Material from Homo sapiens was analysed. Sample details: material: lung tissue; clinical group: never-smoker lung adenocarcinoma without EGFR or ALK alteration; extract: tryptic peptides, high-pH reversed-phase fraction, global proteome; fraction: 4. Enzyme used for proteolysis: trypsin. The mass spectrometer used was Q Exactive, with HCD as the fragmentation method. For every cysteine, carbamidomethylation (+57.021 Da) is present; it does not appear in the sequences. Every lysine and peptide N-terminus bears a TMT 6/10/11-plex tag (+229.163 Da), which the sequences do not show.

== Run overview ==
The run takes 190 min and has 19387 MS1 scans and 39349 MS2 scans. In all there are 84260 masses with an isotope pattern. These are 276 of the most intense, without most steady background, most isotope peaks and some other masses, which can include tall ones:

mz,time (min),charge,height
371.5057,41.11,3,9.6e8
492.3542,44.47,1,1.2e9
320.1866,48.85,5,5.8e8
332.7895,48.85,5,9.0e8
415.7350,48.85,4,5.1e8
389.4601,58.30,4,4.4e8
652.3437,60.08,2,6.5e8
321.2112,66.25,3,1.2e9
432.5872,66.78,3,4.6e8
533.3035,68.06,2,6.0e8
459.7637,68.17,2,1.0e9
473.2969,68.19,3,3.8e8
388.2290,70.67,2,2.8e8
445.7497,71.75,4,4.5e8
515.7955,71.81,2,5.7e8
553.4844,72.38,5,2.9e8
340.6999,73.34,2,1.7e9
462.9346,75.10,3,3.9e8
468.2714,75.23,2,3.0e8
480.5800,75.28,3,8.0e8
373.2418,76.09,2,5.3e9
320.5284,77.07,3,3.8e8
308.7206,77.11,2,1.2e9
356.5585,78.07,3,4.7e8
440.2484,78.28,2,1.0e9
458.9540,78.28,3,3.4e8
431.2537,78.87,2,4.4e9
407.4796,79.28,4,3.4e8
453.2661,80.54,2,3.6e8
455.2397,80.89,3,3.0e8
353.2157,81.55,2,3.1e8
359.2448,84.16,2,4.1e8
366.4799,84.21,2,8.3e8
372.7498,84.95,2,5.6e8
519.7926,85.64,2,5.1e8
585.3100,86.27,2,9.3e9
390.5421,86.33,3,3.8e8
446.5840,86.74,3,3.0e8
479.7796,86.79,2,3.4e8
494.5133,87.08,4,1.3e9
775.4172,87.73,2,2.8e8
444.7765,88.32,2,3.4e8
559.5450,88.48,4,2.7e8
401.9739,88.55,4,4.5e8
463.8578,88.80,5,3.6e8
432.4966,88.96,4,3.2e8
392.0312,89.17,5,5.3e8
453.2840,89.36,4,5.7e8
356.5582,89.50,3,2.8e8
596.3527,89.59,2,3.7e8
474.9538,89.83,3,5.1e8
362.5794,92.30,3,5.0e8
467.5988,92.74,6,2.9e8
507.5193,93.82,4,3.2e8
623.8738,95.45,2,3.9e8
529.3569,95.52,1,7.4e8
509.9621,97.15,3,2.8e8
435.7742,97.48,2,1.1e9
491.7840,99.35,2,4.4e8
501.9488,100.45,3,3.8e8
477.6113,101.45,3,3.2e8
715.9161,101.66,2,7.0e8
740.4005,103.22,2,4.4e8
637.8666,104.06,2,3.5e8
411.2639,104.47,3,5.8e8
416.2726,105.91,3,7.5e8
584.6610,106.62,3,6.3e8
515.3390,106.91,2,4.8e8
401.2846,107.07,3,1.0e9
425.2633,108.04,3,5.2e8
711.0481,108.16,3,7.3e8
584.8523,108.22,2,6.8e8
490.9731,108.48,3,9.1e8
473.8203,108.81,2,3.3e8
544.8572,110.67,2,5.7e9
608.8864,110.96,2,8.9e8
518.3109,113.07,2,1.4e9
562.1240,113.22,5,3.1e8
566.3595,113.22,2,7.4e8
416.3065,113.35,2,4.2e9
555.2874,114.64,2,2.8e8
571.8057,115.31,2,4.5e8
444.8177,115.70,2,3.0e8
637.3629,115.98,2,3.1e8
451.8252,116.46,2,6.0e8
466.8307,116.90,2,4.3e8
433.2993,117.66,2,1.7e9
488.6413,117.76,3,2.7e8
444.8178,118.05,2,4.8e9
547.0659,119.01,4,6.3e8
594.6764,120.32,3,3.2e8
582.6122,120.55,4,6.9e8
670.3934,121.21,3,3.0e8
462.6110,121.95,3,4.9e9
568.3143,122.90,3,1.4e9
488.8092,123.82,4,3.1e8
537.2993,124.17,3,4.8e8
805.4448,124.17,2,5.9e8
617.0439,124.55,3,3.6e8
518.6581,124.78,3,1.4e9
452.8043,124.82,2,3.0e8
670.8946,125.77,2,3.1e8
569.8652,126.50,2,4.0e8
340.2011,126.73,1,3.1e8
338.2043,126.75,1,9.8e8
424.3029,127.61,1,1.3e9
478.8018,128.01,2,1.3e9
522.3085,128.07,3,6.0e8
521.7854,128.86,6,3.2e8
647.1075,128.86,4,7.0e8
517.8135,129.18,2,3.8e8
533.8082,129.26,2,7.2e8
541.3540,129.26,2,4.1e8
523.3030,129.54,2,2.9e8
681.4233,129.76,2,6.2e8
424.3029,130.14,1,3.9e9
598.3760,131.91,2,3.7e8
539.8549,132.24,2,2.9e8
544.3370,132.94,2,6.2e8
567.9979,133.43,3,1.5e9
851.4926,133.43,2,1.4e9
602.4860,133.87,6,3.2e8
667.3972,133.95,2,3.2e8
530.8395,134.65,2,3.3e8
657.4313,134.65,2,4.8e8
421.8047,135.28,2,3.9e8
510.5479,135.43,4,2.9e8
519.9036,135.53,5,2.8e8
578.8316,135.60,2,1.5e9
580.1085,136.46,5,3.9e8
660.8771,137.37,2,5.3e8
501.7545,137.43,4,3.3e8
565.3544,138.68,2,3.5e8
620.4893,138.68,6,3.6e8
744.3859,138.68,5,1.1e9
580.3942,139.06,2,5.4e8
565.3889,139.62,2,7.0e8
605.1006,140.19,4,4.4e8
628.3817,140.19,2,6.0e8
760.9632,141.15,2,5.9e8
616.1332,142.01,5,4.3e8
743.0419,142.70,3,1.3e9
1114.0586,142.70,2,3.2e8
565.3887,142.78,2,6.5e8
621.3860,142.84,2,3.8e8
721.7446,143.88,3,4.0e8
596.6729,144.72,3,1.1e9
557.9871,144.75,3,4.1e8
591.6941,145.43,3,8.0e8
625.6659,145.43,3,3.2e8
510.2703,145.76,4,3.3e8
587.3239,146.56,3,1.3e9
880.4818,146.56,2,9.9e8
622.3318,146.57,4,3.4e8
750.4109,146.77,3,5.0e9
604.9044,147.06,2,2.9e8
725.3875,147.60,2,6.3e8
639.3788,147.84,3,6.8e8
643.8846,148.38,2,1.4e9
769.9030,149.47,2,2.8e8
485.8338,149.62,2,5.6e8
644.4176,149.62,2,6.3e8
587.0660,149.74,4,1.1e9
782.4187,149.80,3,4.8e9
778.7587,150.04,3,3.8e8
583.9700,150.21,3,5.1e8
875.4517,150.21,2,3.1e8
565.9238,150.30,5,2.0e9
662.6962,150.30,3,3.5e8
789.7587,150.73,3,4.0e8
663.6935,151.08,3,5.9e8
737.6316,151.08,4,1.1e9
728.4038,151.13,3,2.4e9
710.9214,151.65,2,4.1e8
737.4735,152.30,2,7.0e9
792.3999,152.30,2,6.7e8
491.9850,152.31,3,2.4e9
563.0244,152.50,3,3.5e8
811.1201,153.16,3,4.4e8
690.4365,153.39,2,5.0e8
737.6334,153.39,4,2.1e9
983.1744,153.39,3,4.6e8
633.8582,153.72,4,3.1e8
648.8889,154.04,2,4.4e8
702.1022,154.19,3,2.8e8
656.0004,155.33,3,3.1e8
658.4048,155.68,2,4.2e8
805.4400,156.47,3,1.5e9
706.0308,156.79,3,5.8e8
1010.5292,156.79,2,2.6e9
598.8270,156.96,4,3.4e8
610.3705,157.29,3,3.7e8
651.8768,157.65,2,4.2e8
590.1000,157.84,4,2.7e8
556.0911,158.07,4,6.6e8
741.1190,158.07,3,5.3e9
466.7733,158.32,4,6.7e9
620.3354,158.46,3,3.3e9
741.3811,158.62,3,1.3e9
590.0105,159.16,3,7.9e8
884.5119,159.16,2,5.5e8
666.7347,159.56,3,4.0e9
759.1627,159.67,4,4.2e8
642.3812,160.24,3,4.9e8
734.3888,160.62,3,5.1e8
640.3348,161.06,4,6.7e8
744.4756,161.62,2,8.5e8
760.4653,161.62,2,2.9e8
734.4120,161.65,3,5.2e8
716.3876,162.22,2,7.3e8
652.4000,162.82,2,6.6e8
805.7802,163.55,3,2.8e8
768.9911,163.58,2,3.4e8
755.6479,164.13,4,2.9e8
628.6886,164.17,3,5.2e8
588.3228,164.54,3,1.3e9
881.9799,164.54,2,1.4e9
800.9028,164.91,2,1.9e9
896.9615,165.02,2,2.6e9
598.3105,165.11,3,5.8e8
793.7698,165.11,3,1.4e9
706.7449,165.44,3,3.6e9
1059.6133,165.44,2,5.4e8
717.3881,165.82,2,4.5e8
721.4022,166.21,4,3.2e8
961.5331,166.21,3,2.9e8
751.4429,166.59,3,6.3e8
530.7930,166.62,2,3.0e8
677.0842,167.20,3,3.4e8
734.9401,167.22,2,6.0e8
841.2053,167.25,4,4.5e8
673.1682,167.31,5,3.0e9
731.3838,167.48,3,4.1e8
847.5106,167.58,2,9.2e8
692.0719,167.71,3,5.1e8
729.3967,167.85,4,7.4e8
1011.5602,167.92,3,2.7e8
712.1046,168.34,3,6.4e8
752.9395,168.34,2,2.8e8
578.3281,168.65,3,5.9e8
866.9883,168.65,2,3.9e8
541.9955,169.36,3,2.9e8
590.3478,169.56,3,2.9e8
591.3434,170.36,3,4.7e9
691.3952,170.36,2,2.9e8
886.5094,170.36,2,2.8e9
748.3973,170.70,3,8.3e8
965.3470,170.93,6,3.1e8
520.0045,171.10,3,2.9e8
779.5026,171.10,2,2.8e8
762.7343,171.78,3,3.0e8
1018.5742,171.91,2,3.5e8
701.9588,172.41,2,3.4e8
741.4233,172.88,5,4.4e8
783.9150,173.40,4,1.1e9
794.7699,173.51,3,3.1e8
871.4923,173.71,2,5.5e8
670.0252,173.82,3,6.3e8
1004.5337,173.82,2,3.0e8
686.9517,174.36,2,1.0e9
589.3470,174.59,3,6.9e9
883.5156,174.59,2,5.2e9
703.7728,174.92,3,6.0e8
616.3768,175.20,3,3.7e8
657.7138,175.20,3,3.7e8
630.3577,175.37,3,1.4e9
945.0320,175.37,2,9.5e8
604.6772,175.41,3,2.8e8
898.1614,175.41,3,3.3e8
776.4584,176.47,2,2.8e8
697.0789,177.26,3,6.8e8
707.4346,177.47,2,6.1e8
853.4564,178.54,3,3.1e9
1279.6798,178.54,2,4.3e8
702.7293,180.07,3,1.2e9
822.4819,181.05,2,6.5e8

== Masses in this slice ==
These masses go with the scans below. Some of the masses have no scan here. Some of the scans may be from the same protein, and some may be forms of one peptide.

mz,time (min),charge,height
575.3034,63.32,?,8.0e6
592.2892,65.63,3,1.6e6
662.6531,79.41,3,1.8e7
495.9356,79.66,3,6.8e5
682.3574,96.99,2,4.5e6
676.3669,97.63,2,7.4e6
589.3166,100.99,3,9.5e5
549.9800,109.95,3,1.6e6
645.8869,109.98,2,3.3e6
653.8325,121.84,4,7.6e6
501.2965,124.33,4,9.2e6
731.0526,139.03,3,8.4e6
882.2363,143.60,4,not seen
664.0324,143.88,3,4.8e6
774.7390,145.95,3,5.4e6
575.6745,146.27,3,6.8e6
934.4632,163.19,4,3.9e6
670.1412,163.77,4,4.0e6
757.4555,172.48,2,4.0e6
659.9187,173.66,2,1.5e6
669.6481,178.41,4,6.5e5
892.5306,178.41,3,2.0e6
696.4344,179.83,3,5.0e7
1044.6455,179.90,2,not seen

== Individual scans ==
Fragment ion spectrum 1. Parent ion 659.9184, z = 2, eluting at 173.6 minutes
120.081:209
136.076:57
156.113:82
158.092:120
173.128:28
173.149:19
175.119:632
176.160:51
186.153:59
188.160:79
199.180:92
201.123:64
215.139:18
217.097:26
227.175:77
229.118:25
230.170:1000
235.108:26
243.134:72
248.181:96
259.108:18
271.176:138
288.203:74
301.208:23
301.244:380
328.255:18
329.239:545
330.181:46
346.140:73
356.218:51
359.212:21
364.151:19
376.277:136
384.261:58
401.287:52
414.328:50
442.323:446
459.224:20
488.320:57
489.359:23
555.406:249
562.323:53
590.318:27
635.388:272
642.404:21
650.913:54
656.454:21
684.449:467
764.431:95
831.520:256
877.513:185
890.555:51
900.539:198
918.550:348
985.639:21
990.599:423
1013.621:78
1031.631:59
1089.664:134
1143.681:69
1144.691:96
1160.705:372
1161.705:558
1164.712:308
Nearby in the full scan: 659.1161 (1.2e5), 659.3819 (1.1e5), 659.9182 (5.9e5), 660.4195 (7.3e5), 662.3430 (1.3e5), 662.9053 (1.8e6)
Assignments: [(175.12, "y1"), (288.20, "y2"), (401.29, "y3"), (488.32, "y4"), (635.39, "y5"), (764.43, "y6"), (877.51, "y7"), (990.60, "y8"), (329.24, "b1"), (442.32, "b2"), (555.41, "b3"), (684.45, "b4"), (831.52, "b5"), (918.55, "b6"), (1031.63, "b7"), (158.09, "y1-17"), (271.18, "y2-17"), (384.26, "y3-17"), (900.54, "b6-18"), (1013.62, "b7-18"), (301.24, "a1"), (414.33, "a2"), (656.45, "a4"), (890.56, "a6"), (650.91, "parent-18^2+"), (173.13, "int. SL-28"), (199.18, "int. LI-28"), (201.12, "int. SL"), (215.14, "int. IE-28"), (217.10, "int. FS-18"), (227.18, "int. LI"), (235.11, "int. FS"), (243.13, "int. IE"), (346.14, "int. EFS-18"), (356.22, "int. LIE"), (364.15, "int. EFS"), (120.08, "imm. F"), (230.17, "whole tag")]
Call: VLIEFSLLR (0.99)

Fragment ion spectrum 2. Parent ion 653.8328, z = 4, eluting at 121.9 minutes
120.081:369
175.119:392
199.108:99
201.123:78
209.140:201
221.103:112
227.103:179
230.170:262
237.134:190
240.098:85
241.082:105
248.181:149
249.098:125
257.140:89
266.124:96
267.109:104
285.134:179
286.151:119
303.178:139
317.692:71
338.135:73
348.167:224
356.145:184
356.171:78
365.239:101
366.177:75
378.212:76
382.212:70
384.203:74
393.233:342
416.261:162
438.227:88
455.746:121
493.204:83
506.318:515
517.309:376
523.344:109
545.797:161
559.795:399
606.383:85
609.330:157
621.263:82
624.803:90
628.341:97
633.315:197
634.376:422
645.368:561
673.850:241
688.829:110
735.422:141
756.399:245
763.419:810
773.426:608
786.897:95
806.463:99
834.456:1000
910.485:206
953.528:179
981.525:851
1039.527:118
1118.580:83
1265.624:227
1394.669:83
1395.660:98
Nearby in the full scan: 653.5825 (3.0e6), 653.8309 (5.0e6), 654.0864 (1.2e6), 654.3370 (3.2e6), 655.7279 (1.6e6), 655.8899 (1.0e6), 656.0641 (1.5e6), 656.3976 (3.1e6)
Assignments: [(175.12, "y1"), (303.18, "y2"), (416.26, "y3"), (517.31, "y4"), (645.37, "y5"), (773.43, "y6"), (910.49, "y7"), (455.75, "y7^2+"), (1039.53, "y8"), (1265.62, "y10"), (633.32, "y10^2+"), (1394.67, "y11"), (393.23, "b1"), (506.32, "b2"), (634.38, "b3"), (763.42, "b4"), (834.46, "b5"), (981.53, "b6"), (1118.58, "b7"), (559.80, "b7^2+"), (609.33, "b8^2+"), (673.85, "b9^2+"), (786.90, "b11^2+"), (286.15, "y2-17"), (628.34, "y5-17"), (756.40, "y6-17"), (378.21, "y6-18^2+"), (624.80, "y10-17^2+"), (688.83, "y11-18^2+"), (365.24, "a1"), (606.38, "a3"), (735.42, "a4"), (806.46, "a5"), (953.53, "a6"), (199.11, "int. EP-28"), (209.14, "int. HV-28"), (227.10, "int. EP"), (237.13, "int. HV"), (249.10, "int. EH-18"), (257.14, "int. FH-28"), (266.12, "int. HQ"), (267.11, "int. EH"), (285.13, "int. FH"), (338.14, "int. EPE-18"), (348.17, "int. HVE-18"), (356.15, "int. EPE"), (356.17, "int. AFH"), (366.18, "int. HVE"), (384.20, "int. FHV"), (493.20, "int. PEEH"), (621.26, "int. PEEHQ"), (120.08, "imm. F"), (230.17, "whole tag")]
Call: YLQEAFHVEPEEHQQTLQR picked at isotope +1 (0.99)

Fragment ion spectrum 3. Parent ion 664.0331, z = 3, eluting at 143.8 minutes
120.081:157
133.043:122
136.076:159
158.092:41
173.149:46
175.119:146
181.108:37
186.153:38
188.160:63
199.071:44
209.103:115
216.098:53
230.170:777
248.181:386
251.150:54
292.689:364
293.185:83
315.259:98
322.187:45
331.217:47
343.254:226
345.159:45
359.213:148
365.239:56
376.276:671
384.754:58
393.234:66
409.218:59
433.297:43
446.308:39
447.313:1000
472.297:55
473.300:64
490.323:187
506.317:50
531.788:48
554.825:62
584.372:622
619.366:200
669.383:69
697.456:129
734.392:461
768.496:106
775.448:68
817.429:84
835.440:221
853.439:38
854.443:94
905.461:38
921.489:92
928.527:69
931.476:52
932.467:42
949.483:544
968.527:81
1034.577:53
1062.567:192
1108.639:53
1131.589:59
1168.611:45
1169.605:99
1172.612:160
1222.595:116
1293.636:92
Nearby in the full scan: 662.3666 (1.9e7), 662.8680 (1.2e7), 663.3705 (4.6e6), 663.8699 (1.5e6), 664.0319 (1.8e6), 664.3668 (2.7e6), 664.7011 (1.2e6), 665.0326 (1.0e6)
Assignments: [(376.28, "y1"), (447.31, "y2"), (584.37, "y3"), (292.69, "y3^2+"), (697.46, "y4"), (768.50, "y5"), (384.75, "y5^2+"), (928.53, "y6"), (343.25, "b1"), (490.32, "b2"), (619.37, "b3"), (734.39, "b4"), (835.44, "b5"), (949.48, "b6"), (1062.57, "b7"), (1222.60, "b8"), (1293.64, "b9"), (817.43, "b5-18"), (931.48, "b6-18"), (315.26, "a1"), (921.49, "a6"), (1034.58, "a7"), (181.11, "int. HA-28"), (209.10, "int. HA"), (216.10, "int. TN"), (251.15, "int. IH"), (322.19, "int. AIH"), (345.16, "int. LCA"), (120.08, "imm. F"), (133.04, "imm. C(cam)"), (230.17, "whole tag")]
Call: LFEDTNLCAIHAK (0.99)

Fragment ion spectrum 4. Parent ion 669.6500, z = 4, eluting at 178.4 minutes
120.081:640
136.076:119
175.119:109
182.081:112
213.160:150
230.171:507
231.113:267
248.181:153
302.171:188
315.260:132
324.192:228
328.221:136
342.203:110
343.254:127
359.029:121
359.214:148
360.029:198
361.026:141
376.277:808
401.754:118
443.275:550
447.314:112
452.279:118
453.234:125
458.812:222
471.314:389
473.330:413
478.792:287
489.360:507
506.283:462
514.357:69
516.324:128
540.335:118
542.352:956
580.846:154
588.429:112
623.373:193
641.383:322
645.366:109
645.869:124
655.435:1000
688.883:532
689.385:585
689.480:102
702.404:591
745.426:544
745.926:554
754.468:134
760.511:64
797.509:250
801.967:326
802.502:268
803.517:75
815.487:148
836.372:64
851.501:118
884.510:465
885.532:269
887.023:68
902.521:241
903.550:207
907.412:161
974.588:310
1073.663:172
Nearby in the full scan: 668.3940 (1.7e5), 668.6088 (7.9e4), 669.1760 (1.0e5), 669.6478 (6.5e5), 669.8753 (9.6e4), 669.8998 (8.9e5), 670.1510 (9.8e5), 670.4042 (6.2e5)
Assignments: [(376.28, "y1"), (489.36, "y2"), (588.43, "y3"), (689.48, "y4"), (760.51, "y5"), (458.81, "y6^2+"), (516.32, "y7^2+"), (580.85, "y8^2+"), (645.37, "y9^2+"), (688.88, "y10^2+"), (745.43, "y11^2+"), (801.97, "y12^2+"), (851.50, "y13^2+"), (887.02, "y14^2+"), (343.25, "b1"), (471.31, "b2"), (542.35, "b3"), (655.44, "b4"), (802.50, "b5"), (903.55, "b6"), (974.59, "b7"), (1073.66, "b8"), (885.53, "b6-18"), (315.26, "a1"), (514.36, "a3"), (213.16, "int. VL"), (120.08, "imm. F"), (230.17, "whole tag"), (645.87, "y9^2+ iso1"), (689.39, "y10^2+ iso1"), (745.93, "y11^2+ iso1")]
Call: LQALFTAVLLSEEDRATVLK (0.99)

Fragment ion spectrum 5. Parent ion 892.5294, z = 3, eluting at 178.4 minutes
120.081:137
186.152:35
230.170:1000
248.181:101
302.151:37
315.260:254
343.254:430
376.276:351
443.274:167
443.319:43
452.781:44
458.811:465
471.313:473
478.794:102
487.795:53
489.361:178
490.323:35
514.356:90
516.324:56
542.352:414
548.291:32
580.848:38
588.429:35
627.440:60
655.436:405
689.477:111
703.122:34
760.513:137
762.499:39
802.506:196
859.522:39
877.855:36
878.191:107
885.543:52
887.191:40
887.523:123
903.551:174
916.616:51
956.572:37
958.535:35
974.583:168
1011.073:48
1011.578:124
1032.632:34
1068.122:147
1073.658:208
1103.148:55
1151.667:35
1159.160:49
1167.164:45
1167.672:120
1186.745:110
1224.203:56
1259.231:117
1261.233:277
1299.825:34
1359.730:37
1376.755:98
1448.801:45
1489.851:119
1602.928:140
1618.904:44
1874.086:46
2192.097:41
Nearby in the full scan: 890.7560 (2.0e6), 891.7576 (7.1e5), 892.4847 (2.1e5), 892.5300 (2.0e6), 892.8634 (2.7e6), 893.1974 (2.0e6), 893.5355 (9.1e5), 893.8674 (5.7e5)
Same neutral mass as scan 4, at another charge and at about the same time. The peaks in common include scan 4's y1, y2, y3, y4, y5, y6^2+, y7^2+ and y8^2+.
Assignments: [(376.28, "y1"), (489.36, "y2"), (588.43, "y3"), (689.48, "y4"), (760.51, "y5"), (916.62, "y6"), (458.81, "y6^2+"), (516.32, "y7^2+"), (580.85, "y8^2+"), (1376.76, "y10"), (1489.85, "y11"), (1602.93, "y12"), (1874.09, "y15"), (1011.07, "y16^2+"), (1103.15, "y18^2+"), (1167.16, "y19^2+"), (343.25, "b1"), (471.31, "b2"), (542.35, "b3"), (655.44, "b4"), (802.51, "b5"), (903.55, "b6"), (974.58, "b7"), (1073.66, "b8"), (1186.75, "b9"), (1299.83, "b10"), (958.54, "b15^2+"), (1359.73, "y10-17"), (885.54, "b6-18"), (956.57, "b7-18"), (315.26, "a1"), (443.32, "a2"), (514.36, "a3"), (627.44, "a4"), (120.08, "imm. F"), (230.17, "whole tag"), (1167.67, "y19^2+ iso1")]
Call: LQALFTAVLLSEEDRATVLK (0.99)

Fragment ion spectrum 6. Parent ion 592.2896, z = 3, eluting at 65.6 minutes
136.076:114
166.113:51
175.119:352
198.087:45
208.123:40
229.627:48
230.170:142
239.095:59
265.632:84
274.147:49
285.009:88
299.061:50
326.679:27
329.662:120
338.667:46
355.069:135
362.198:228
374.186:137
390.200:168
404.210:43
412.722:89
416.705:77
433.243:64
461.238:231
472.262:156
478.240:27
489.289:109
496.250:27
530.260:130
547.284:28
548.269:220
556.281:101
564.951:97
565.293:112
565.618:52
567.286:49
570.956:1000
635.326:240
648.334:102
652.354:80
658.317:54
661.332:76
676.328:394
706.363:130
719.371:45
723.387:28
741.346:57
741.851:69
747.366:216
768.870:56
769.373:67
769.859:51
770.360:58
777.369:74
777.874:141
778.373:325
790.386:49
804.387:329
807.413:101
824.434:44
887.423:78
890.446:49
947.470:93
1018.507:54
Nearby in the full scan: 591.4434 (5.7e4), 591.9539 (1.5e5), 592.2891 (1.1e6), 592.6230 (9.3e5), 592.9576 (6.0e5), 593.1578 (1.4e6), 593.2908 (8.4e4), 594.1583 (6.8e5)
Assignments: [(175.12, "y1"), (166.11, "y2^2+"), (489.29, "y4"), (652.35, "y5"), (326.68, "y5^2+"), (723.39, "y6"), (362.20, "y6^2+"), (824.43, "y7"), (412.72, "y7^2+"), (390.20, "b1"), (461.24, "b2"), (548.27, "b3"), (676.33, "b4"), (747.37, "b5"), (804.39, "b6"), (208.12, "y3-17^2+"), (472.26, "y4-17"), (635.33, "y5-17"), (706.36, "y6-17"), (807.41, "y7-17"), (404.21, "y7-17^2+"), (530.26, "b3-18"), (658.32, "b4-18"), (887.42, "b7-64"), (433.24, "a2"), (648.33, "a4"), (719.37, "a5"), (570.96, "parent-64^3+"), (478.24, "int. YGTR"), (136.08, "imm. Y"), (230.17, "whole tag")]
Call: CASQAGM[+15.9949]TAYGTRR (0.98)

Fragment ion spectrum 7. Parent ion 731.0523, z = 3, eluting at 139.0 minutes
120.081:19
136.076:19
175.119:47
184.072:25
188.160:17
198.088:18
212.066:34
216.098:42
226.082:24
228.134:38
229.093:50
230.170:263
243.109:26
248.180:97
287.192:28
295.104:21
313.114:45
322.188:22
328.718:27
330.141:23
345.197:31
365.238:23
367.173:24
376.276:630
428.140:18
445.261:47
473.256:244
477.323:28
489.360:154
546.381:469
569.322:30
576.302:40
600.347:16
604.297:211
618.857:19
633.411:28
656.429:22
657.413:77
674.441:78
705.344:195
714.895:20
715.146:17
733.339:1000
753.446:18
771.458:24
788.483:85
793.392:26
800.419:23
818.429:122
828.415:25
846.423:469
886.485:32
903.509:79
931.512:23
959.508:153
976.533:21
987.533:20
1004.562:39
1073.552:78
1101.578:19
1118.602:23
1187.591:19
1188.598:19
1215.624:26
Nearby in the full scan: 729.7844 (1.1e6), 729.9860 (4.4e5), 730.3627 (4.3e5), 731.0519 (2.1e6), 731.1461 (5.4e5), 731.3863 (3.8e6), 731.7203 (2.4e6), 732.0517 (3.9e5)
Assignments: [(376.28, "y1"), (489.36, "y2"), (546.38, "y3"), (674.44, "y4"), (788.48, "y5"), (903.51, "y6"), (1004.56, "y7"), (1118.60, "y8"), (287.19, "b1"), (473.26, "b3"), (604.30, "b4"), (733.34, "b5"), (846.42, "b6"), (959.51, "b7"), (1073.55, "b8"), (1187.59, "b9"), (656.43, "y4-18"), (657.41, "y4-17"), (771.46, "y5-17"), (886.49, "y6-17"), (987.53, "y7-17"), (1101.58, "y8-17"), (1215.62, "y9-17"), (828.42, "b6-18"), (445.26, "a3"), (576.30, "a4"), (705.34, "a5"), (818.43, "a6"), (931.51, "a7"), (198.09, "int. NT-18"), (216.10, "int. NT"), (228.13, "int. LN"), (229.09, "int. NN"), (243.11, "int. NQ"), (330.14, "int. NNT"), (230.17, "whole tag"), (1188.60, "b9 iso1")]
Call: GGEMEILNNTDNQGIK (0.99)

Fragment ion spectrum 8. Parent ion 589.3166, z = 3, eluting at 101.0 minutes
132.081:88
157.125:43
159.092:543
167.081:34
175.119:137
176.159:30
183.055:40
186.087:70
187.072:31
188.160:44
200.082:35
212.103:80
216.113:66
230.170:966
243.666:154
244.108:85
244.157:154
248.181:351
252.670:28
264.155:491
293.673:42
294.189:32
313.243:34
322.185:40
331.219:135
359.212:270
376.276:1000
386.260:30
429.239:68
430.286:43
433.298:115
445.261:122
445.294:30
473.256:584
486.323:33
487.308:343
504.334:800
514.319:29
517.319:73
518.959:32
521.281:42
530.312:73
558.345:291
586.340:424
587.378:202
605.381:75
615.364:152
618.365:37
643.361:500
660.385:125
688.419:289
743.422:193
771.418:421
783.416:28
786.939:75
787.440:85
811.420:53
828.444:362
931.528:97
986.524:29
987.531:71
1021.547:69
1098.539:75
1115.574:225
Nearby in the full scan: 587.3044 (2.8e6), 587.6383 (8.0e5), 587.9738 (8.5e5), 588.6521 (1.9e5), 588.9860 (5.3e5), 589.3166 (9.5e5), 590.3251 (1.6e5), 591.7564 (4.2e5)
Assignments: [(376.28, "y1"), (504.33, "y2"), (252.67, "y2^2+"), (605.38, "y3"), (359.21, "b1"), (473.26, "b2"), (586.34, "b3"), (643.36, "b4"), (771.42, "b5"), (828.44, "b6"), (486.32, "y2-18"), (487.31, "y2-17"), (244.16, "y2-17^2+"), (294.19, "y3-18^2+"), (688.42, "y4-64"), (811.42, "b6-17"), (331.22, "a1"), (445.26, "a2"), (558.35, "a3"), (615.36, "a4"), (743.42, "a5"), (186.09, "int. GQ"), (216.11, "int. GW-28"), (244.11, "int. GW"), (159.09, "imm. W"), (230.17, "whole tag")]
Call: ENLGQGWM[+15.9949]TQK (0.99)

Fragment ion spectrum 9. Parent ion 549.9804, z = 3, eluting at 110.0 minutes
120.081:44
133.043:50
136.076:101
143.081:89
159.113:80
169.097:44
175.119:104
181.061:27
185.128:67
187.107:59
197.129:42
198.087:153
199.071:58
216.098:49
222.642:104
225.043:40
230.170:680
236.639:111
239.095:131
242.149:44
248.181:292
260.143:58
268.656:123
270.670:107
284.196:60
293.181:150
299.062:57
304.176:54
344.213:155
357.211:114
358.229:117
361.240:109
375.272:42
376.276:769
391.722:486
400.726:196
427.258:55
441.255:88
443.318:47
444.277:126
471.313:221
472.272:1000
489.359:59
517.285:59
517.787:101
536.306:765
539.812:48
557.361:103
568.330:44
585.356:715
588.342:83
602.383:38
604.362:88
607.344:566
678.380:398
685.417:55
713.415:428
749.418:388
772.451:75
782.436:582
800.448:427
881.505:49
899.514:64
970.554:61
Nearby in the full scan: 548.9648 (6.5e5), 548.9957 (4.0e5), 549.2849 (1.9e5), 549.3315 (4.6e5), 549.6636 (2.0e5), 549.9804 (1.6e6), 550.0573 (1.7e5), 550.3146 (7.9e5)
Assignments: [(376.28, "y1"), (536.31, "y2"), (268.66, "y2^2+"), (607.34, "y3"), (304.18, "y3^2+"), (678.38, "y4"), (749.42, "y5"), (344.21, "b1"), (472.27, "b2"), (585.36, "b3"), (713.42, "b4"), (800.45, "b5"), (899.51, "b6"), (970.55, "b7"), (260.14, "y2-17^2+"), (568.33, "b3-17"), (782.44, "b5-18"), (881.51, "b6-18"), (444.28, "a2"), (557.36, "a3"), (685.42, "a4"), (772.45, "a5"), (143.08, "int. AA"), (159.11, "int. SV-28"), (169.10, "int. SV-18"), (187.11, "int. SV"), (198.09, "int. QS-18"), (216.10, "int. QS"), (242.15, "int. QL"), (133.04, "imm. C(cam)"), (230.17, "whole tag")]
Call: NQLQSVAAACK (0.99)

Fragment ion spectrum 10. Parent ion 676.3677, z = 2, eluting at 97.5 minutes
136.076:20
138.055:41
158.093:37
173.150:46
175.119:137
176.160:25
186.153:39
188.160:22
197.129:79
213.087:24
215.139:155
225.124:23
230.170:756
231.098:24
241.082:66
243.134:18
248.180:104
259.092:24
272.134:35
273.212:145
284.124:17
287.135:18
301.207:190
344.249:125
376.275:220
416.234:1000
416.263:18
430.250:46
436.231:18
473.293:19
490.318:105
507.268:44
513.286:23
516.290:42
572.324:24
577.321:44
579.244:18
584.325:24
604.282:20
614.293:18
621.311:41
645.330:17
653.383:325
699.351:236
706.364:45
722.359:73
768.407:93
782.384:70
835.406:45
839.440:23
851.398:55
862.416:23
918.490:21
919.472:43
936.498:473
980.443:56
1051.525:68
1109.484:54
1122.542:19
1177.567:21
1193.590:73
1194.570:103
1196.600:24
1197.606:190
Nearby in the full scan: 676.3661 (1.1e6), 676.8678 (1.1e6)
Assignments: [(376.28, "y1"), (490.32, "y2"), (653.38, "y3"), (768.41, "y4"), (839.44, "y5"), (936.50, "y6"), (1051.53, "y7"), (301.21, "b1"), (416.23, "b2"), (513.29, "b3"), (584.33, "b4"), (699.35, "b5"), (862.42, "b6"), (473.29, "y2-17"), (918.49, "y6-18"), (919.47, "y6-17"), (273.21, "a1"), (213.09, "int. DP"), (284.12, "int. DPA"), (136.08, "imm. Y"), (230.17, "whole tag")]
Call: ADPADYNK (0.99)

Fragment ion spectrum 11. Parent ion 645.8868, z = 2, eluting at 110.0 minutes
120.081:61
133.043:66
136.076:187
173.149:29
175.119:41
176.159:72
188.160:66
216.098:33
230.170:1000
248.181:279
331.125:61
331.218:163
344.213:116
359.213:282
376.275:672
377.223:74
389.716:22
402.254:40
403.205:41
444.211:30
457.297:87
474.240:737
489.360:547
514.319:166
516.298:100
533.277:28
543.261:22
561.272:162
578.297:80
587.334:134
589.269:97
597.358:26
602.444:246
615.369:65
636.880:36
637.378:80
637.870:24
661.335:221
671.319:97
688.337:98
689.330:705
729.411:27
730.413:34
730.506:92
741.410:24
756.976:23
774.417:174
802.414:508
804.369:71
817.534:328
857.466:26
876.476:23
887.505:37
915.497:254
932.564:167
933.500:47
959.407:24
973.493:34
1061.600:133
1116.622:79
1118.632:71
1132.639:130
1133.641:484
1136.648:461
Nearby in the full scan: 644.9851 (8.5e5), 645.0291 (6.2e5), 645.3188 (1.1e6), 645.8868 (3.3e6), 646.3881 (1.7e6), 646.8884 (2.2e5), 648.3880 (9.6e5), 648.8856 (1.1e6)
Assignments: [(376.28, "y1"), (489.36, "y2"), (602.44, "y3"), (730.51, "y4"), (817.53, "y5"), (932.56, "y6"), (359.21, "b1"), (474.24, "b2"), (561.27, "b3"), (689.33, "b4"), (802.41, "b5"), (915.50, "b6"), (543.26, "b3-18"), (671.32, "b4-18"), (331.22, "a1"), (533.28, "a3"), (661.34, "a4"), (774.42, "a5"), (887.51, "a6"), (636.88, "parent-18^2+"), (637.38, "parent-17^2+"), (216.10, "int. SQ"), (331.13, "int. DSQ"), (444.21, "int. DSQI"), (230.17, "whole tag")]
Call: EDSQILK (0.99)
Probable second peptide in the scan: NLGTNQCLDVGENNR (3+, m/z 644.98): y1 175.12, y3 403.21, b2 457.30, b3 514.32, y5 589.27, b4 615.37, y6 688.34, b5 729.41, b6 857.47

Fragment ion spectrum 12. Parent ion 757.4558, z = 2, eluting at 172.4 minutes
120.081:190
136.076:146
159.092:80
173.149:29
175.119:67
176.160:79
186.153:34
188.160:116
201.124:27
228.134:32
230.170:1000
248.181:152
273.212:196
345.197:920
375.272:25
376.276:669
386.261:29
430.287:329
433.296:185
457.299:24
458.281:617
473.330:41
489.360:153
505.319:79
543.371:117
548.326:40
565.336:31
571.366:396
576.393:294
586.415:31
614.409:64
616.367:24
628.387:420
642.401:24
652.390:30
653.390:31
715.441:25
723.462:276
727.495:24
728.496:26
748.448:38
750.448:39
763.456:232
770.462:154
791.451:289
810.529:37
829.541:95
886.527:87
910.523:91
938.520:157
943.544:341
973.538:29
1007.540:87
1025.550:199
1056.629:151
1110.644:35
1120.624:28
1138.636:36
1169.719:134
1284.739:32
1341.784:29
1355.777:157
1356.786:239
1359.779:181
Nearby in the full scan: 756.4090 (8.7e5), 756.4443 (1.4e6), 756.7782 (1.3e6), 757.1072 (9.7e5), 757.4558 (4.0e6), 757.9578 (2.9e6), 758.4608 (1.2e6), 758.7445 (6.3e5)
Assignments: [(376.28, "y1"), (489.36, "y2"), (576.39, "y3"), (723.46, "y4"), (886.53, "y5"), (943.54, "y6"), (1056.63, "y7"), (1169.72, "y8"), (345.20, "b1"), (458.28, "b2"), (571.37, "b3"), (628.39, "b4"), (791.45, "b5"), (938.52, "b6"), (1025.55, "b7"), (1138.64, "b8"), (1007.54, "b7-18"), (1120.62, "b8-18"), (430.29, "a2"), (543.37, "a3"), (763.46, "a5"), (910.52, "a6"), (1110.64, "a8"), (748.45, "parent-18^2+"), (201.12, "int. SL"), (120.08, "imm. F"), (136.08, "imm. Y"), (230.17, "whole tag")]
Call: DLLGYFSLK (0.99)

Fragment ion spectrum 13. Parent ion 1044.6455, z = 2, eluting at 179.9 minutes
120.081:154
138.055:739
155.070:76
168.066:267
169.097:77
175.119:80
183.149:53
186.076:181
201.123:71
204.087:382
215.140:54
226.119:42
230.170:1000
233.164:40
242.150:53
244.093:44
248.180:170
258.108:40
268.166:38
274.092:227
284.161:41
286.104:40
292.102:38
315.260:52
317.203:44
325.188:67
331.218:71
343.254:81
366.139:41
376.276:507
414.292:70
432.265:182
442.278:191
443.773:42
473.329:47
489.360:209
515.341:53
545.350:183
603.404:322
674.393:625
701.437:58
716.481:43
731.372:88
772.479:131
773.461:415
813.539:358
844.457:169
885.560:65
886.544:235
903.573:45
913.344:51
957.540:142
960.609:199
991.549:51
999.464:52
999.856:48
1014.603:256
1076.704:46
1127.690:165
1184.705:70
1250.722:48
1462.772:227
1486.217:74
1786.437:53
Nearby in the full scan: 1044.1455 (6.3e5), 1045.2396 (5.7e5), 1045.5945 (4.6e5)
Assignments: [(376.28, "y1"), (489.36, "y2"), (603.40, "y3"), (716.48, "y4"), (813.54, "y5"), (960.61, "y6"), (331.22, "b1"), (432.27, "b2"), (545.35, "b3"), (674.39, "b4"), (773.46, "b5"), (886.54, "b6"), (1014.60, "b7"), (1127.69, "b8"), (215.14, "int. TL"), (242.15, "int. LQ"), (325.19, "int. PIN"), (120.08, "imm. F"), (230.17, "whole tag")]
Call: TTLEVLQLFPINIK picked at isotope +1 (0.99)

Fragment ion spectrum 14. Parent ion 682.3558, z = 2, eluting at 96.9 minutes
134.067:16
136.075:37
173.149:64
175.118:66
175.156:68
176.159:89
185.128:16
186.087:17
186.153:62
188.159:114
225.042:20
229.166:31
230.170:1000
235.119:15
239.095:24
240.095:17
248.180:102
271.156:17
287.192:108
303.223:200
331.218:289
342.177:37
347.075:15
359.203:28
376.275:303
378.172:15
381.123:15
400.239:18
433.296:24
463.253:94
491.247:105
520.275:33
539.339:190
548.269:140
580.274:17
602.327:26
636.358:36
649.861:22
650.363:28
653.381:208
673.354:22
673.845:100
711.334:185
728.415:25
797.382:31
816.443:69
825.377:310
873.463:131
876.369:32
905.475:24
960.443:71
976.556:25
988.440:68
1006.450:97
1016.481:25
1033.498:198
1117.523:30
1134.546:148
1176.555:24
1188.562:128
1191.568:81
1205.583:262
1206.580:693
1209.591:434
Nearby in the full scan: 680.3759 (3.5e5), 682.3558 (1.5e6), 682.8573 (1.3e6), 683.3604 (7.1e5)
Assignments: [(376.28, "y1"), (539.34, "y2"), (653.38, "y3"), (816.44, "y4"), (873.46, "y5"), (1033.50, "y6"), (331.22, "b1"), (491.25, "b2"), (548.27, "b3"), (711.33, "b4"), (825.38, "b5"), (988.44, "b6"), (636.36, "y3-17"), (303.22, "a1"), (463.25, "a2"), (520.28, "a3"), (797.38, "a5"), (960.44, "a6"), (673.35, "parent-18^2+"), (673.85, "parent-17^2+"), (381.12, "int. CGY"), (136.08, "imm. Y"), (230.17, "whole tag")]
Call: TCGYNYK (0.99)

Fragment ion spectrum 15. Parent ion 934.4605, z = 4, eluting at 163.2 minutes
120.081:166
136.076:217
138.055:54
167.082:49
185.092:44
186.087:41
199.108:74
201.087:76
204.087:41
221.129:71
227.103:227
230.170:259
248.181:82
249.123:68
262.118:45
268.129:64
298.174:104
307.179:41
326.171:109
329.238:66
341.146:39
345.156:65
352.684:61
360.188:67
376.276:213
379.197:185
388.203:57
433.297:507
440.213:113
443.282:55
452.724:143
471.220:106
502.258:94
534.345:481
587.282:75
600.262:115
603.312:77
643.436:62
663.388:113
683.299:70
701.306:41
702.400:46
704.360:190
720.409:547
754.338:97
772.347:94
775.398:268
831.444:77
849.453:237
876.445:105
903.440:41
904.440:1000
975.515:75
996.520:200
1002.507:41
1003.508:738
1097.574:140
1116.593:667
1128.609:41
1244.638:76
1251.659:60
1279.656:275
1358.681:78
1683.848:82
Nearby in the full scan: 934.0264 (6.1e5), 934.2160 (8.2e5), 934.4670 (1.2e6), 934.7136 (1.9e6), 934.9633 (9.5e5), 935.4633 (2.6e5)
Assignments: [(376.28, "y1"), (433.30, "y2"), (534.35, "y3"), (663.39, "y4"), (720.41, "y5"), (849.45, "y6"), (996.52, "y7"), (1097.57, "y8"), (1244.64, "y9"), (1358.68, "y10"), (1683.85, "y13"), (329.24, "b1"), (443.28, "b2"), (603.31, "b3"), (704.36, "b4"), (775.40, "b5"), (904.44, "b6"), (1003.51, "b7"), (1116.59, "b8"), (1279.66, "b9"), (702.40, "y5-18"), (831.44, "y6-18"), (876.45, "a6"), (975.52, "a7"), (1251.66, "a9"), (167.08, "int. PS-18"), (185.09, "int. PS"), (186.09, "int. GQ"), (199.11, "int. PE-28"), (201.09, "int. AE"), (221.13, "int. FT-28"), (227.10, "int. PE"), (249.12, "int. FT"), (262.12, "int. NF"), (326.17, "int. PEV"), (440.21, "int. PEVN"), (471.22, "int. PSTGQ"), (587.28, "int. PEVNF"), (600.26, "int. PSTGQE"), (120.08, "imm. F"), (136.08, "imm. Y"), (230.17, "whole tag")]
Call: VNCTAEVLYPSTGQETAPEVNFTFEGETGK picked at isotope +1 (0.75) / VNCTAEVLYPSTGQ[+0.9840]ETAPEVNFTFEGETGK (0.20)
The 1 Da shift has two readings: isotope or deamidation.

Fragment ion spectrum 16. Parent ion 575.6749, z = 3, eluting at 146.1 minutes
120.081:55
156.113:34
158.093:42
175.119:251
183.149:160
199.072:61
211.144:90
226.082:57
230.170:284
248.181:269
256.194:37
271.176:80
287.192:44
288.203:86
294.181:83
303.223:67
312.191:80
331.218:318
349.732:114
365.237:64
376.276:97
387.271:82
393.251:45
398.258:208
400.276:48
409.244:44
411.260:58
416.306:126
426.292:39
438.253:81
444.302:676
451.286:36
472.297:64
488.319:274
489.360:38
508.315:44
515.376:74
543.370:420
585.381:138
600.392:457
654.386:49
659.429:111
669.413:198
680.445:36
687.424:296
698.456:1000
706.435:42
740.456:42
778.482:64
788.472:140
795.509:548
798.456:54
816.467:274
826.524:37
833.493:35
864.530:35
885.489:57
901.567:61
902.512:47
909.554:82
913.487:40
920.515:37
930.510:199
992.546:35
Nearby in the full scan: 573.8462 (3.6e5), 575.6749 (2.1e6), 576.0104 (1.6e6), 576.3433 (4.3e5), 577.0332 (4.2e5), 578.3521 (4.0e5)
Assignments: [(175.12, "y1"), (288.20, "y2"), (387.27, "y3"), (488.32, "y4"), (698.46, "y6"), (349.73, "y6^2+"), (795.51, "y7"), (398.26, "y7^2+"), (909.55, "y8"), (331.22, "b1"), (444.30, "b2"), (543.37, "b3"), (600.39, "b4"), (687.42, "b5"), (816.47, "b6"), (930.51, "b7"), (158.09, "y1-17"), (271.18, "y2-17"), (680.45, "y6-18"), (778.48, "y7-17"), (426.29, "b2-18"), (669.41, "b5-18"), (798.46, "b6-18"), (913.49, "b7-17"), (303.22, "a1"), (416.31, "a2"), (515.38, "a3"), (659.43, "a5"), (788.47, "a6"), (902.51, "a7"), (183.15, "int. PL-28"), (211.14, "int. PL"), (294.18, "int. PLT-18"), (312.19, "int. PLT"), (409.24, "int. PPLT"), (411.26, "int. PLTV"), (508.32, "int. PPLTV"), (230.17, "whole tag")]
Call: TLVGSENPPLTVIR (0.99)

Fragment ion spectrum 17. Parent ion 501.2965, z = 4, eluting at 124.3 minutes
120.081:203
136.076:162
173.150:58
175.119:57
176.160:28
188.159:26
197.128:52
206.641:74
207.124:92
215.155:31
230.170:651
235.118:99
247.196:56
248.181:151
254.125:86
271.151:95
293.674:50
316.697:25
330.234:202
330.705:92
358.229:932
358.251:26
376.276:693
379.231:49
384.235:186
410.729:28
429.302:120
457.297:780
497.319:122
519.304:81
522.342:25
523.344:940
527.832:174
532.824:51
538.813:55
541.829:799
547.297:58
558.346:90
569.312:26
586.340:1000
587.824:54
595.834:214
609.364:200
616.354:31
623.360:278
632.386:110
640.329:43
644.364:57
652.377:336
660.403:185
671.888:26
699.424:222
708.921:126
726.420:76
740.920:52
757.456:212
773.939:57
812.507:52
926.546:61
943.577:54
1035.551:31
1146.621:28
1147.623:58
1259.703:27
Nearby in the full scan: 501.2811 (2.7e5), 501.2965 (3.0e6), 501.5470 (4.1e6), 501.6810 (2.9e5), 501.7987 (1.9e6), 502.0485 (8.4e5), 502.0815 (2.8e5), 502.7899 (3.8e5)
Assignments: [(376.28, "y1"), (523.34, "y2"), (660.40, "y3"), (330.71, "y3^2+"), (757.46, "y4"), (379.23, "y4^2+"), (538.81, "y6^2+"), (595.83, "y7^2+"), (652.38, "y8^2+"), (708.92, "y9^2+"), (358.23, "b1"), (457.30, "b2"), (586.34, "b3"), (699.42, "b4"), (812.51, "b5"), (926.55, "b6"), (541.83, "b7^2+"), (623.36, "b8^2+"), (671.89, "b9^2+"), (569.31, "b3-17"), (532.82, "b7-18^2+"), (330.23, "a1"), (429.30, "a2"), (558.35, "a3"), (207.12, "int. PH-28"), (235.12, "int. PH"), (271.15, "int. NR"), (384.24, "int. LNR"), (497.32, "int. ILNR"), (547.30, "int. LNRY"), (120.08, "imm. F"), (136.08, "imm. Y"), (230.17, "whole tag")]
Call: QVEILNRYPHFK (0.99)

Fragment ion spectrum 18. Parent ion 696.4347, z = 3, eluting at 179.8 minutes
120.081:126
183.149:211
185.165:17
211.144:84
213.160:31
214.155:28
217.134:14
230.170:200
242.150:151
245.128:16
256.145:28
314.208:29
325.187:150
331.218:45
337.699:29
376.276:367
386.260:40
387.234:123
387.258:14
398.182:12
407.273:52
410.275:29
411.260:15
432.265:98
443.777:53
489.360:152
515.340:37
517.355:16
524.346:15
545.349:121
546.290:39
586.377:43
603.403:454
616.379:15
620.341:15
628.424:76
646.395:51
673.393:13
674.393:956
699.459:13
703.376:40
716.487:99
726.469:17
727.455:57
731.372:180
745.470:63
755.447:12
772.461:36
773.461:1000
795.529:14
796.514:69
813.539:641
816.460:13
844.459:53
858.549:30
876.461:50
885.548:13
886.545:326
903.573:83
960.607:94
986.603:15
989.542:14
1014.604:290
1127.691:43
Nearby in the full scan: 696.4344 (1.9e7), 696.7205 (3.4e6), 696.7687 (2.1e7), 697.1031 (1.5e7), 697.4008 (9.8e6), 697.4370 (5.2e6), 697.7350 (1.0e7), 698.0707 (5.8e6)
Assignments: [(376.28, "y1"), (489.36, "y2"), (603.40, "y3"), (716.49, "y4"), (813.54, "y5"), (407.27, "y5^2+"), (960.61, "y6"), (331.22, "b1"), (432.27, "b2"), (545.35, "b3"), (674.39, "b4"), (773.46, "b5"), (886.55, "b6"), (1014.60, "b7"), (1127.69, "b8"), (586.38, "y3-17"), (699.46, "y4-17"), (796.51, "y5-17"), (755.45, "b5-18"), (517.36, "a3"), (646.40, "a4"), (745.47, "a5"), (858.55, "a6"), (986.60, "a7"), (183.15, "int. PI-28"), (185.17, "int. VL-28"), (211.14, "int. PI"), (213.16, "int. VL"), (214.16, "int. LQ-28"), (217.13, "int. FP-28"), (242.15, "int. LQ"), (245.13, "int. FP"), (325.19, "int. PIN"), (120.08, "imm. F"), (230.17, "whole tag")]
Call: TTLEVLQLFPINIK (0.99)
Probable second peptide in the scan: IATIPAFGTIMETVIQR (3+, m/z 697.40): b3 515.34, y5 616.38, b4 628.42, y7 876.46, y8 989.54

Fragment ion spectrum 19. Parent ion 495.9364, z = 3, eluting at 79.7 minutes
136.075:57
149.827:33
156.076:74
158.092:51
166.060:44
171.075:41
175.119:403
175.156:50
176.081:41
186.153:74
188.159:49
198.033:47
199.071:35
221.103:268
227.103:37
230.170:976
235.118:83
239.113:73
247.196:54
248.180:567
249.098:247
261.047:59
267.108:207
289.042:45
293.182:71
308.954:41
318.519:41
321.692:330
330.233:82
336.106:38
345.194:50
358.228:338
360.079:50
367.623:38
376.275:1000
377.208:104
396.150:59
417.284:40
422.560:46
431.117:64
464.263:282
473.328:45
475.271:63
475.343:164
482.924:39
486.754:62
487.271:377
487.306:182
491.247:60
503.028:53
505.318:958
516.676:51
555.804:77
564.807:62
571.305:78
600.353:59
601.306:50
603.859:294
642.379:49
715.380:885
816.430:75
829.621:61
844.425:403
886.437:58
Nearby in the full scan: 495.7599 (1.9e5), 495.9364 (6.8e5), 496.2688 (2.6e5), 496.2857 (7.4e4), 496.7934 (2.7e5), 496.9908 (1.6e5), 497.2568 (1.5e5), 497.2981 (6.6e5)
Assignments: [(376.28, "y1"), (505.32, "y2"), (642.38, "y3"), (321.69, "y3^2+"), (886.44, "y5"), (358.23, "b1"), (487.27, "b2"), (600.35, "b3"), (715.38, "b4"), (844.43, "b5"), (491.25, "b6^2+"), (487.31, "y2-18"), (377.21, "y4-18^2+"), (330.23, "a1"), (816.43, "a5"), (239.11, "int. EH-28"), (249.10, "int. EH-18"), (267.11, "int. EH"), (396.15, "int. EHE"), (230.17, "whole tag")]
Call: QELDEHEK (0.99)

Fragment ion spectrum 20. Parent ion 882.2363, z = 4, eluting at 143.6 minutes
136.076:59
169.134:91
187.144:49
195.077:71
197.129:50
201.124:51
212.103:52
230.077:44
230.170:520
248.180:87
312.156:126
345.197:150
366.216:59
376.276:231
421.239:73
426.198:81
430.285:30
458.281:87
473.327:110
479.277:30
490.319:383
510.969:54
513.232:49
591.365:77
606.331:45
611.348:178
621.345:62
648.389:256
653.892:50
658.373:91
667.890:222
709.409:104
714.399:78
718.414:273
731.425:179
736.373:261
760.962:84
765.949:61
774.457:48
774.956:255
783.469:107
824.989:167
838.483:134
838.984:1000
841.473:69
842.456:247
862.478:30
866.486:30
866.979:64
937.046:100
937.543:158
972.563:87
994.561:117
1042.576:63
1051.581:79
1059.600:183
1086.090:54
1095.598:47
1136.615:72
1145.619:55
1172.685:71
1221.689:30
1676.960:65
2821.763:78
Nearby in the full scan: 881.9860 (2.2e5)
Assignments: [(376.28, "y1"), (490.32, "y2"), (591.37, "y3"), (648.39, "y4"), (345.20, "b1"), (458.28, "b2"), (621.35, "b3"), (736.37, "b4"), (1221.69, "b6"), (611.35, "b6^2+"), (667.89, "b7^2+"), (718.41, "b8^2+"), (774.96, "b9^2+"), (1676.96, "b10"), (838.98, "b10^2+"), (937.05, "b12^2+"), (994.56, "b13^2+"), (1051.58, "b14^2+"), (1145.62, "b16^2+"), (731.43, "y5-64"), (972.56, "y7-64"), (1059.60, "y8-64"), (1172.69, "y9-64"), (709.41, "b8-18^2+"), (765.95, "b9-18^2+"), (1042.58, "b14-18^2+"), (1086.09, "b15-18^2+"), (1136.62, "b16-18^2+"), (430.29, "a2"), (169.13, "int. PV-28"), (197.13, "int. PV"), (201.12, "int. IS"), (230.08, "int. DN"), (312.16, "int. PVD"), (426.20, "int. PVDN"), (513.23, "int. PVDNS"), (136.08, "imm. Y"), (230.17, "whole tag"), (937.54, "b12^2+ iso1")]
Call: DIYDQKLTLQPVDNSTISLQM[+15.9949]GTNK (0.99)

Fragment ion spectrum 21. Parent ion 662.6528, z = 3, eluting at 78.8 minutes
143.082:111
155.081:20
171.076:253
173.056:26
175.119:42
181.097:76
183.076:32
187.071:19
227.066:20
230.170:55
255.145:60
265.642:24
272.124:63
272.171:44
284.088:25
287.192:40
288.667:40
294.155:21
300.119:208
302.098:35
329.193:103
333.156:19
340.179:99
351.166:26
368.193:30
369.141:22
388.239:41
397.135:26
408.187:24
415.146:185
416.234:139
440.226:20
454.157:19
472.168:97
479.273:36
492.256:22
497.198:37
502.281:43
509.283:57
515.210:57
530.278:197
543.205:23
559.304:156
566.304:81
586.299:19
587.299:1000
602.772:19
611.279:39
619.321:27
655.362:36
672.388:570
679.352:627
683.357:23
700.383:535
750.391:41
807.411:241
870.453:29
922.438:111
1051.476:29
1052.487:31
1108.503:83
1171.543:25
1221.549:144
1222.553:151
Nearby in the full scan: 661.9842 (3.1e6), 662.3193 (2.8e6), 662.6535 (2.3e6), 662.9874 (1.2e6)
Assignments: none made
Call: none found

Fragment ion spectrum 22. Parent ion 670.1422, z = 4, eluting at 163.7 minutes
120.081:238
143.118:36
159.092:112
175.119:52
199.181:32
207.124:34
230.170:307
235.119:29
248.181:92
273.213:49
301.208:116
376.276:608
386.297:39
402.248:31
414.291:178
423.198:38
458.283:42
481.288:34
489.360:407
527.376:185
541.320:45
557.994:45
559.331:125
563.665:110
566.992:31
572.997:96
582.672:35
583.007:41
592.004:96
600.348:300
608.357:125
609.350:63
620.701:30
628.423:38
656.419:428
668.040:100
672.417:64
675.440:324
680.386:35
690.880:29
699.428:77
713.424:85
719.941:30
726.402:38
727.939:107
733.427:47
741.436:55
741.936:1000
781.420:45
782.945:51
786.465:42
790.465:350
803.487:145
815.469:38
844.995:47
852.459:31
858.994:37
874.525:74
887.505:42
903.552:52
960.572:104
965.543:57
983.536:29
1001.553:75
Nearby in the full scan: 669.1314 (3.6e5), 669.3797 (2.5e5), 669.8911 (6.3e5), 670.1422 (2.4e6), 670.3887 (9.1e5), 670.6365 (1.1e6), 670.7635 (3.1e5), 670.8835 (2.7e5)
Assignments: [(376.28, "y1"), (489.36, "y2"), (675.44, "y3"), (790.47, "y4"), (903.55, "y5"), (960.57, "y6"), (301.21, "b1"), (414.29, "b2"), (527.38, "b3"), (656.42, "b4"), (803.49, "b5"), (874.53, "b6"), (608.36, "b9^2+"), (713.42, "b11^2+"), (741.94, "b12^2+"), (858.99, "b14^2+"), (573.00, "b14^3+"), (887.51, "b15^2+"), (592.00, "b15^3+"), (1001.55, "b17^2+"), (668.04, "b17^3+"), (733.43, "b12-17^2+"), (273.21, "a1"), (386.30, "a2"), (628.42, "a4"), (207.12, "int. PH-28"), (235.12, "int. PH"), (423.20, "int. HGLD"), (120.08, "imm. F"), (159.09, "imm. W"), (230.17, "whole tag")]
Call: ALLEFAQGRPLGPHGLDWLK picked at isotope +1 (0.99)

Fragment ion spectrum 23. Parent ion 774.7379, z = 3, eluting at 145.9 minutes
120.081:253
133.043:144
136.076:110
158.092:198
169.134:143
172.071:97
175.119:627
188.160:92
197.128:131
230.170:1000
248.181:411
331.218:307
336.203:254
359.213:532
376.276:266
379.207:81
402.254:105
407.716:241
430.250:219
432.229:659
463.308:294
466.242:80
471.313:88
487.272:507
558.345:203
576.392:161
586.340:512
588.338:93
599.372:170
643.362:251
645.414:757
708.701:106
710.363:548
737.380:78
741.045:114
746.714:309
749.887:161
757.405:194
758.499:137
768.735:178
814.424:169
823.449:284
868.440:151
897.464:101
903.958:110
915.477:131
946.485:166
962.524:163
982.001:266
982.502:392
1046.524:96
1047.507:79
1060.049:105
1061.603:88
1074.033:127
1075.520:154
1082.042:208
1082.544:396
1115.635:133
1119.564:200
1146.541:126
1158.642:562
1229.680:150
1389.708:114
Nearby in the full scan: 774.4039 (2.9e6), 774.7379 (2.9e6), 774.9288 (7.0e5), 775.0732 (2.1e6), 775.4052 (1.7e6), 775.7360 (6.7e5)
Assignments: [(175.12, "y1"), (379.21, "y3"), (466.24, "y4"), (710.36, "y6"), (823.45, "y7"), (588.34, "y10^2+"), (868.44, "y16^2+"), (946.49, "y18^2+"), (982.00, "y19^2+"), (359.21, "b1"), (430.25, "b2"), (487.27, "b3"), (586.34, "b4"), (643.36, "b5"), (757.41, "b6"), (814.42, "b7"), (915.48, "b8"), (1146.54, "b10"), (749.89, "b13^2+"), (158.09, "y1-17"), (962.52, "y8-17"), (1158.64, "y10-17"), (1229.68, "y11-17"), (1389.71, "y12-17"), (897.46, "b8-18"), (331.22, "a1"), (402.25, "a2"), (558.35, "a4"), (768.74, "parent-17^3+"), (169.13, "int. PV-28"), (172.07, "int. GN"), (197.13, "int. PV"), (120.08, "imm. F"), (133.04, "imm. C(cam)"), (230.17, "whole tag"), (982.50, "y19^2+ iso1")]
Call: EAGVGNGTCAPVRLPFSGFR picked at isotope +1 (0.99)

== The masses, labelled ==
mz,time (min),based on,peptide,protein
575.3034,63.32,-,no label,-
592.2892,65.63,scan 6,CASQAGM[+15.9949]TAYGTRR,CNN3
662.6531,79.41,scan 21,no label,-
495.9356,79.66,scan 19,QELDEHEK,SMCHD1
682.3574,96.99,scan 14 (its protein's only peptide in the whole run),TCGYNYK,TMC4 (rests on one peptide)
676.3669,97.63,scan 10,ADPADYNK,ACO2
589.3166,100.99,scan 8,ENLGQGWM[+15.9949]TQK,EPHX1
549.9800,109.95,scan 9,NQLQSVAAACK,UBR4
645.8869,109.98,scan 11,EDSQILK,SMCHD1
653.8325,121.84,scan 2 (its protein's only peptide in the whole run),YLQEAFHVEPEEHQQTLQR picked at isotope +1,UNC13D (rests on one peptide)
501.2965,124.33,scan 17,QVEILNRYPHFK,EPHX1
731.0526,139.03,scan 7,GGEMEILNNTDNQGIK,IQGAP2
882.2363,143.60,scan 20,DIYDQKLTLQPVDNSTISLQM[+15.9949]GTNK,CNN3
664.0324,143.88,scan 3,LFEDTNLCAIHAK,H3-3A (or a close relative)
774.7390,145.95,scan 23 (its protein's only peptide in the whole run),EAGVGNGTCAPVRLPFSGFR picked at isotope +1,DCPS (rests on one peptide)
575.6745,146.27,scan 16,TLVGSENPPLTVIR,IQGAP2
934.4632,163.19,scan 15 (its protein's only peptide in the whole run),VNCTAEVLYPSTGQETAPEVNFTFEGETGK picked at isotope +1 (uncertain),LXN (rests on one peptide)
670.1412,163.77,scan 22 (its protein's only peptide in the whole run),ALLEFAQGRPLGPHGLDWLK picked at isotope +1,POLRMT (rests on one peptide)
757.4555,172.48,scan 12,DLLGYFSLK,UBR4
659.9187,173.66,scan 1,VLIEFSLLR,UBR4
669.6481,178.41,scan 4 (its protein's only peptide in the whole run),LQALFTAVLLSEEDRATVLK,POLRMT (rests on one peptide)
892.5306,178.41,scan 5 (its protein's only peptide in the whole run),LQALFTAVLLSEEDRATVLK,POLRMT (rests on one peptide)
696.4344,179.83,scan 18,TTLEVLQLFPINIK,UBR4
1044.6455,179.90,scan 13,TTLEVLQLFPINIK picked at isotope +1,UBR4

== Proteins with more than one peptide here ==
- Scans 1, 9, 12, 13 and 18: 4 peptides of E3 ubiquitin-protein ligase UBR4 (UBR4, Q5T4S7). These scans cover residues 95-114, 2139-2152 and 3470-3478 of its 5183 residues.
- Scans 4, 5 and 22: 2 peptides of DNA-directed RNA polymerase, mitochondrial (POLRMT, O00411). These scans cover residues 330-349 and 823-842 of its 1230 residues.
- Scans 6 and 20: 2 peptides of Calponin-3 (CNN3, Q15417). These scans cover residues 173-186 and 227-251 of its 329 residues.
- Scans 7 and 16: 2 peptides of Ras GTPase-activating-like protein IQGAP2 (IQGAP2, Q13576). These scans cover residues 772-785 and 857-872 of its 1575 residues.
- Scans 8 and 17: 2 peptides of Epoxide hydrolase 1 (EPHX1, P07099). These scans cover residues 106-117 and 376-386 of its 455 residues.
- Scans 11 and 19: 2 peptides of Structural maintenance of chromosomes flexible hinge domain-containing protein 1 (SMCHD1, A6NHR9). These scans cover residues 913-919 and 1943-1950 of its 2005 residues.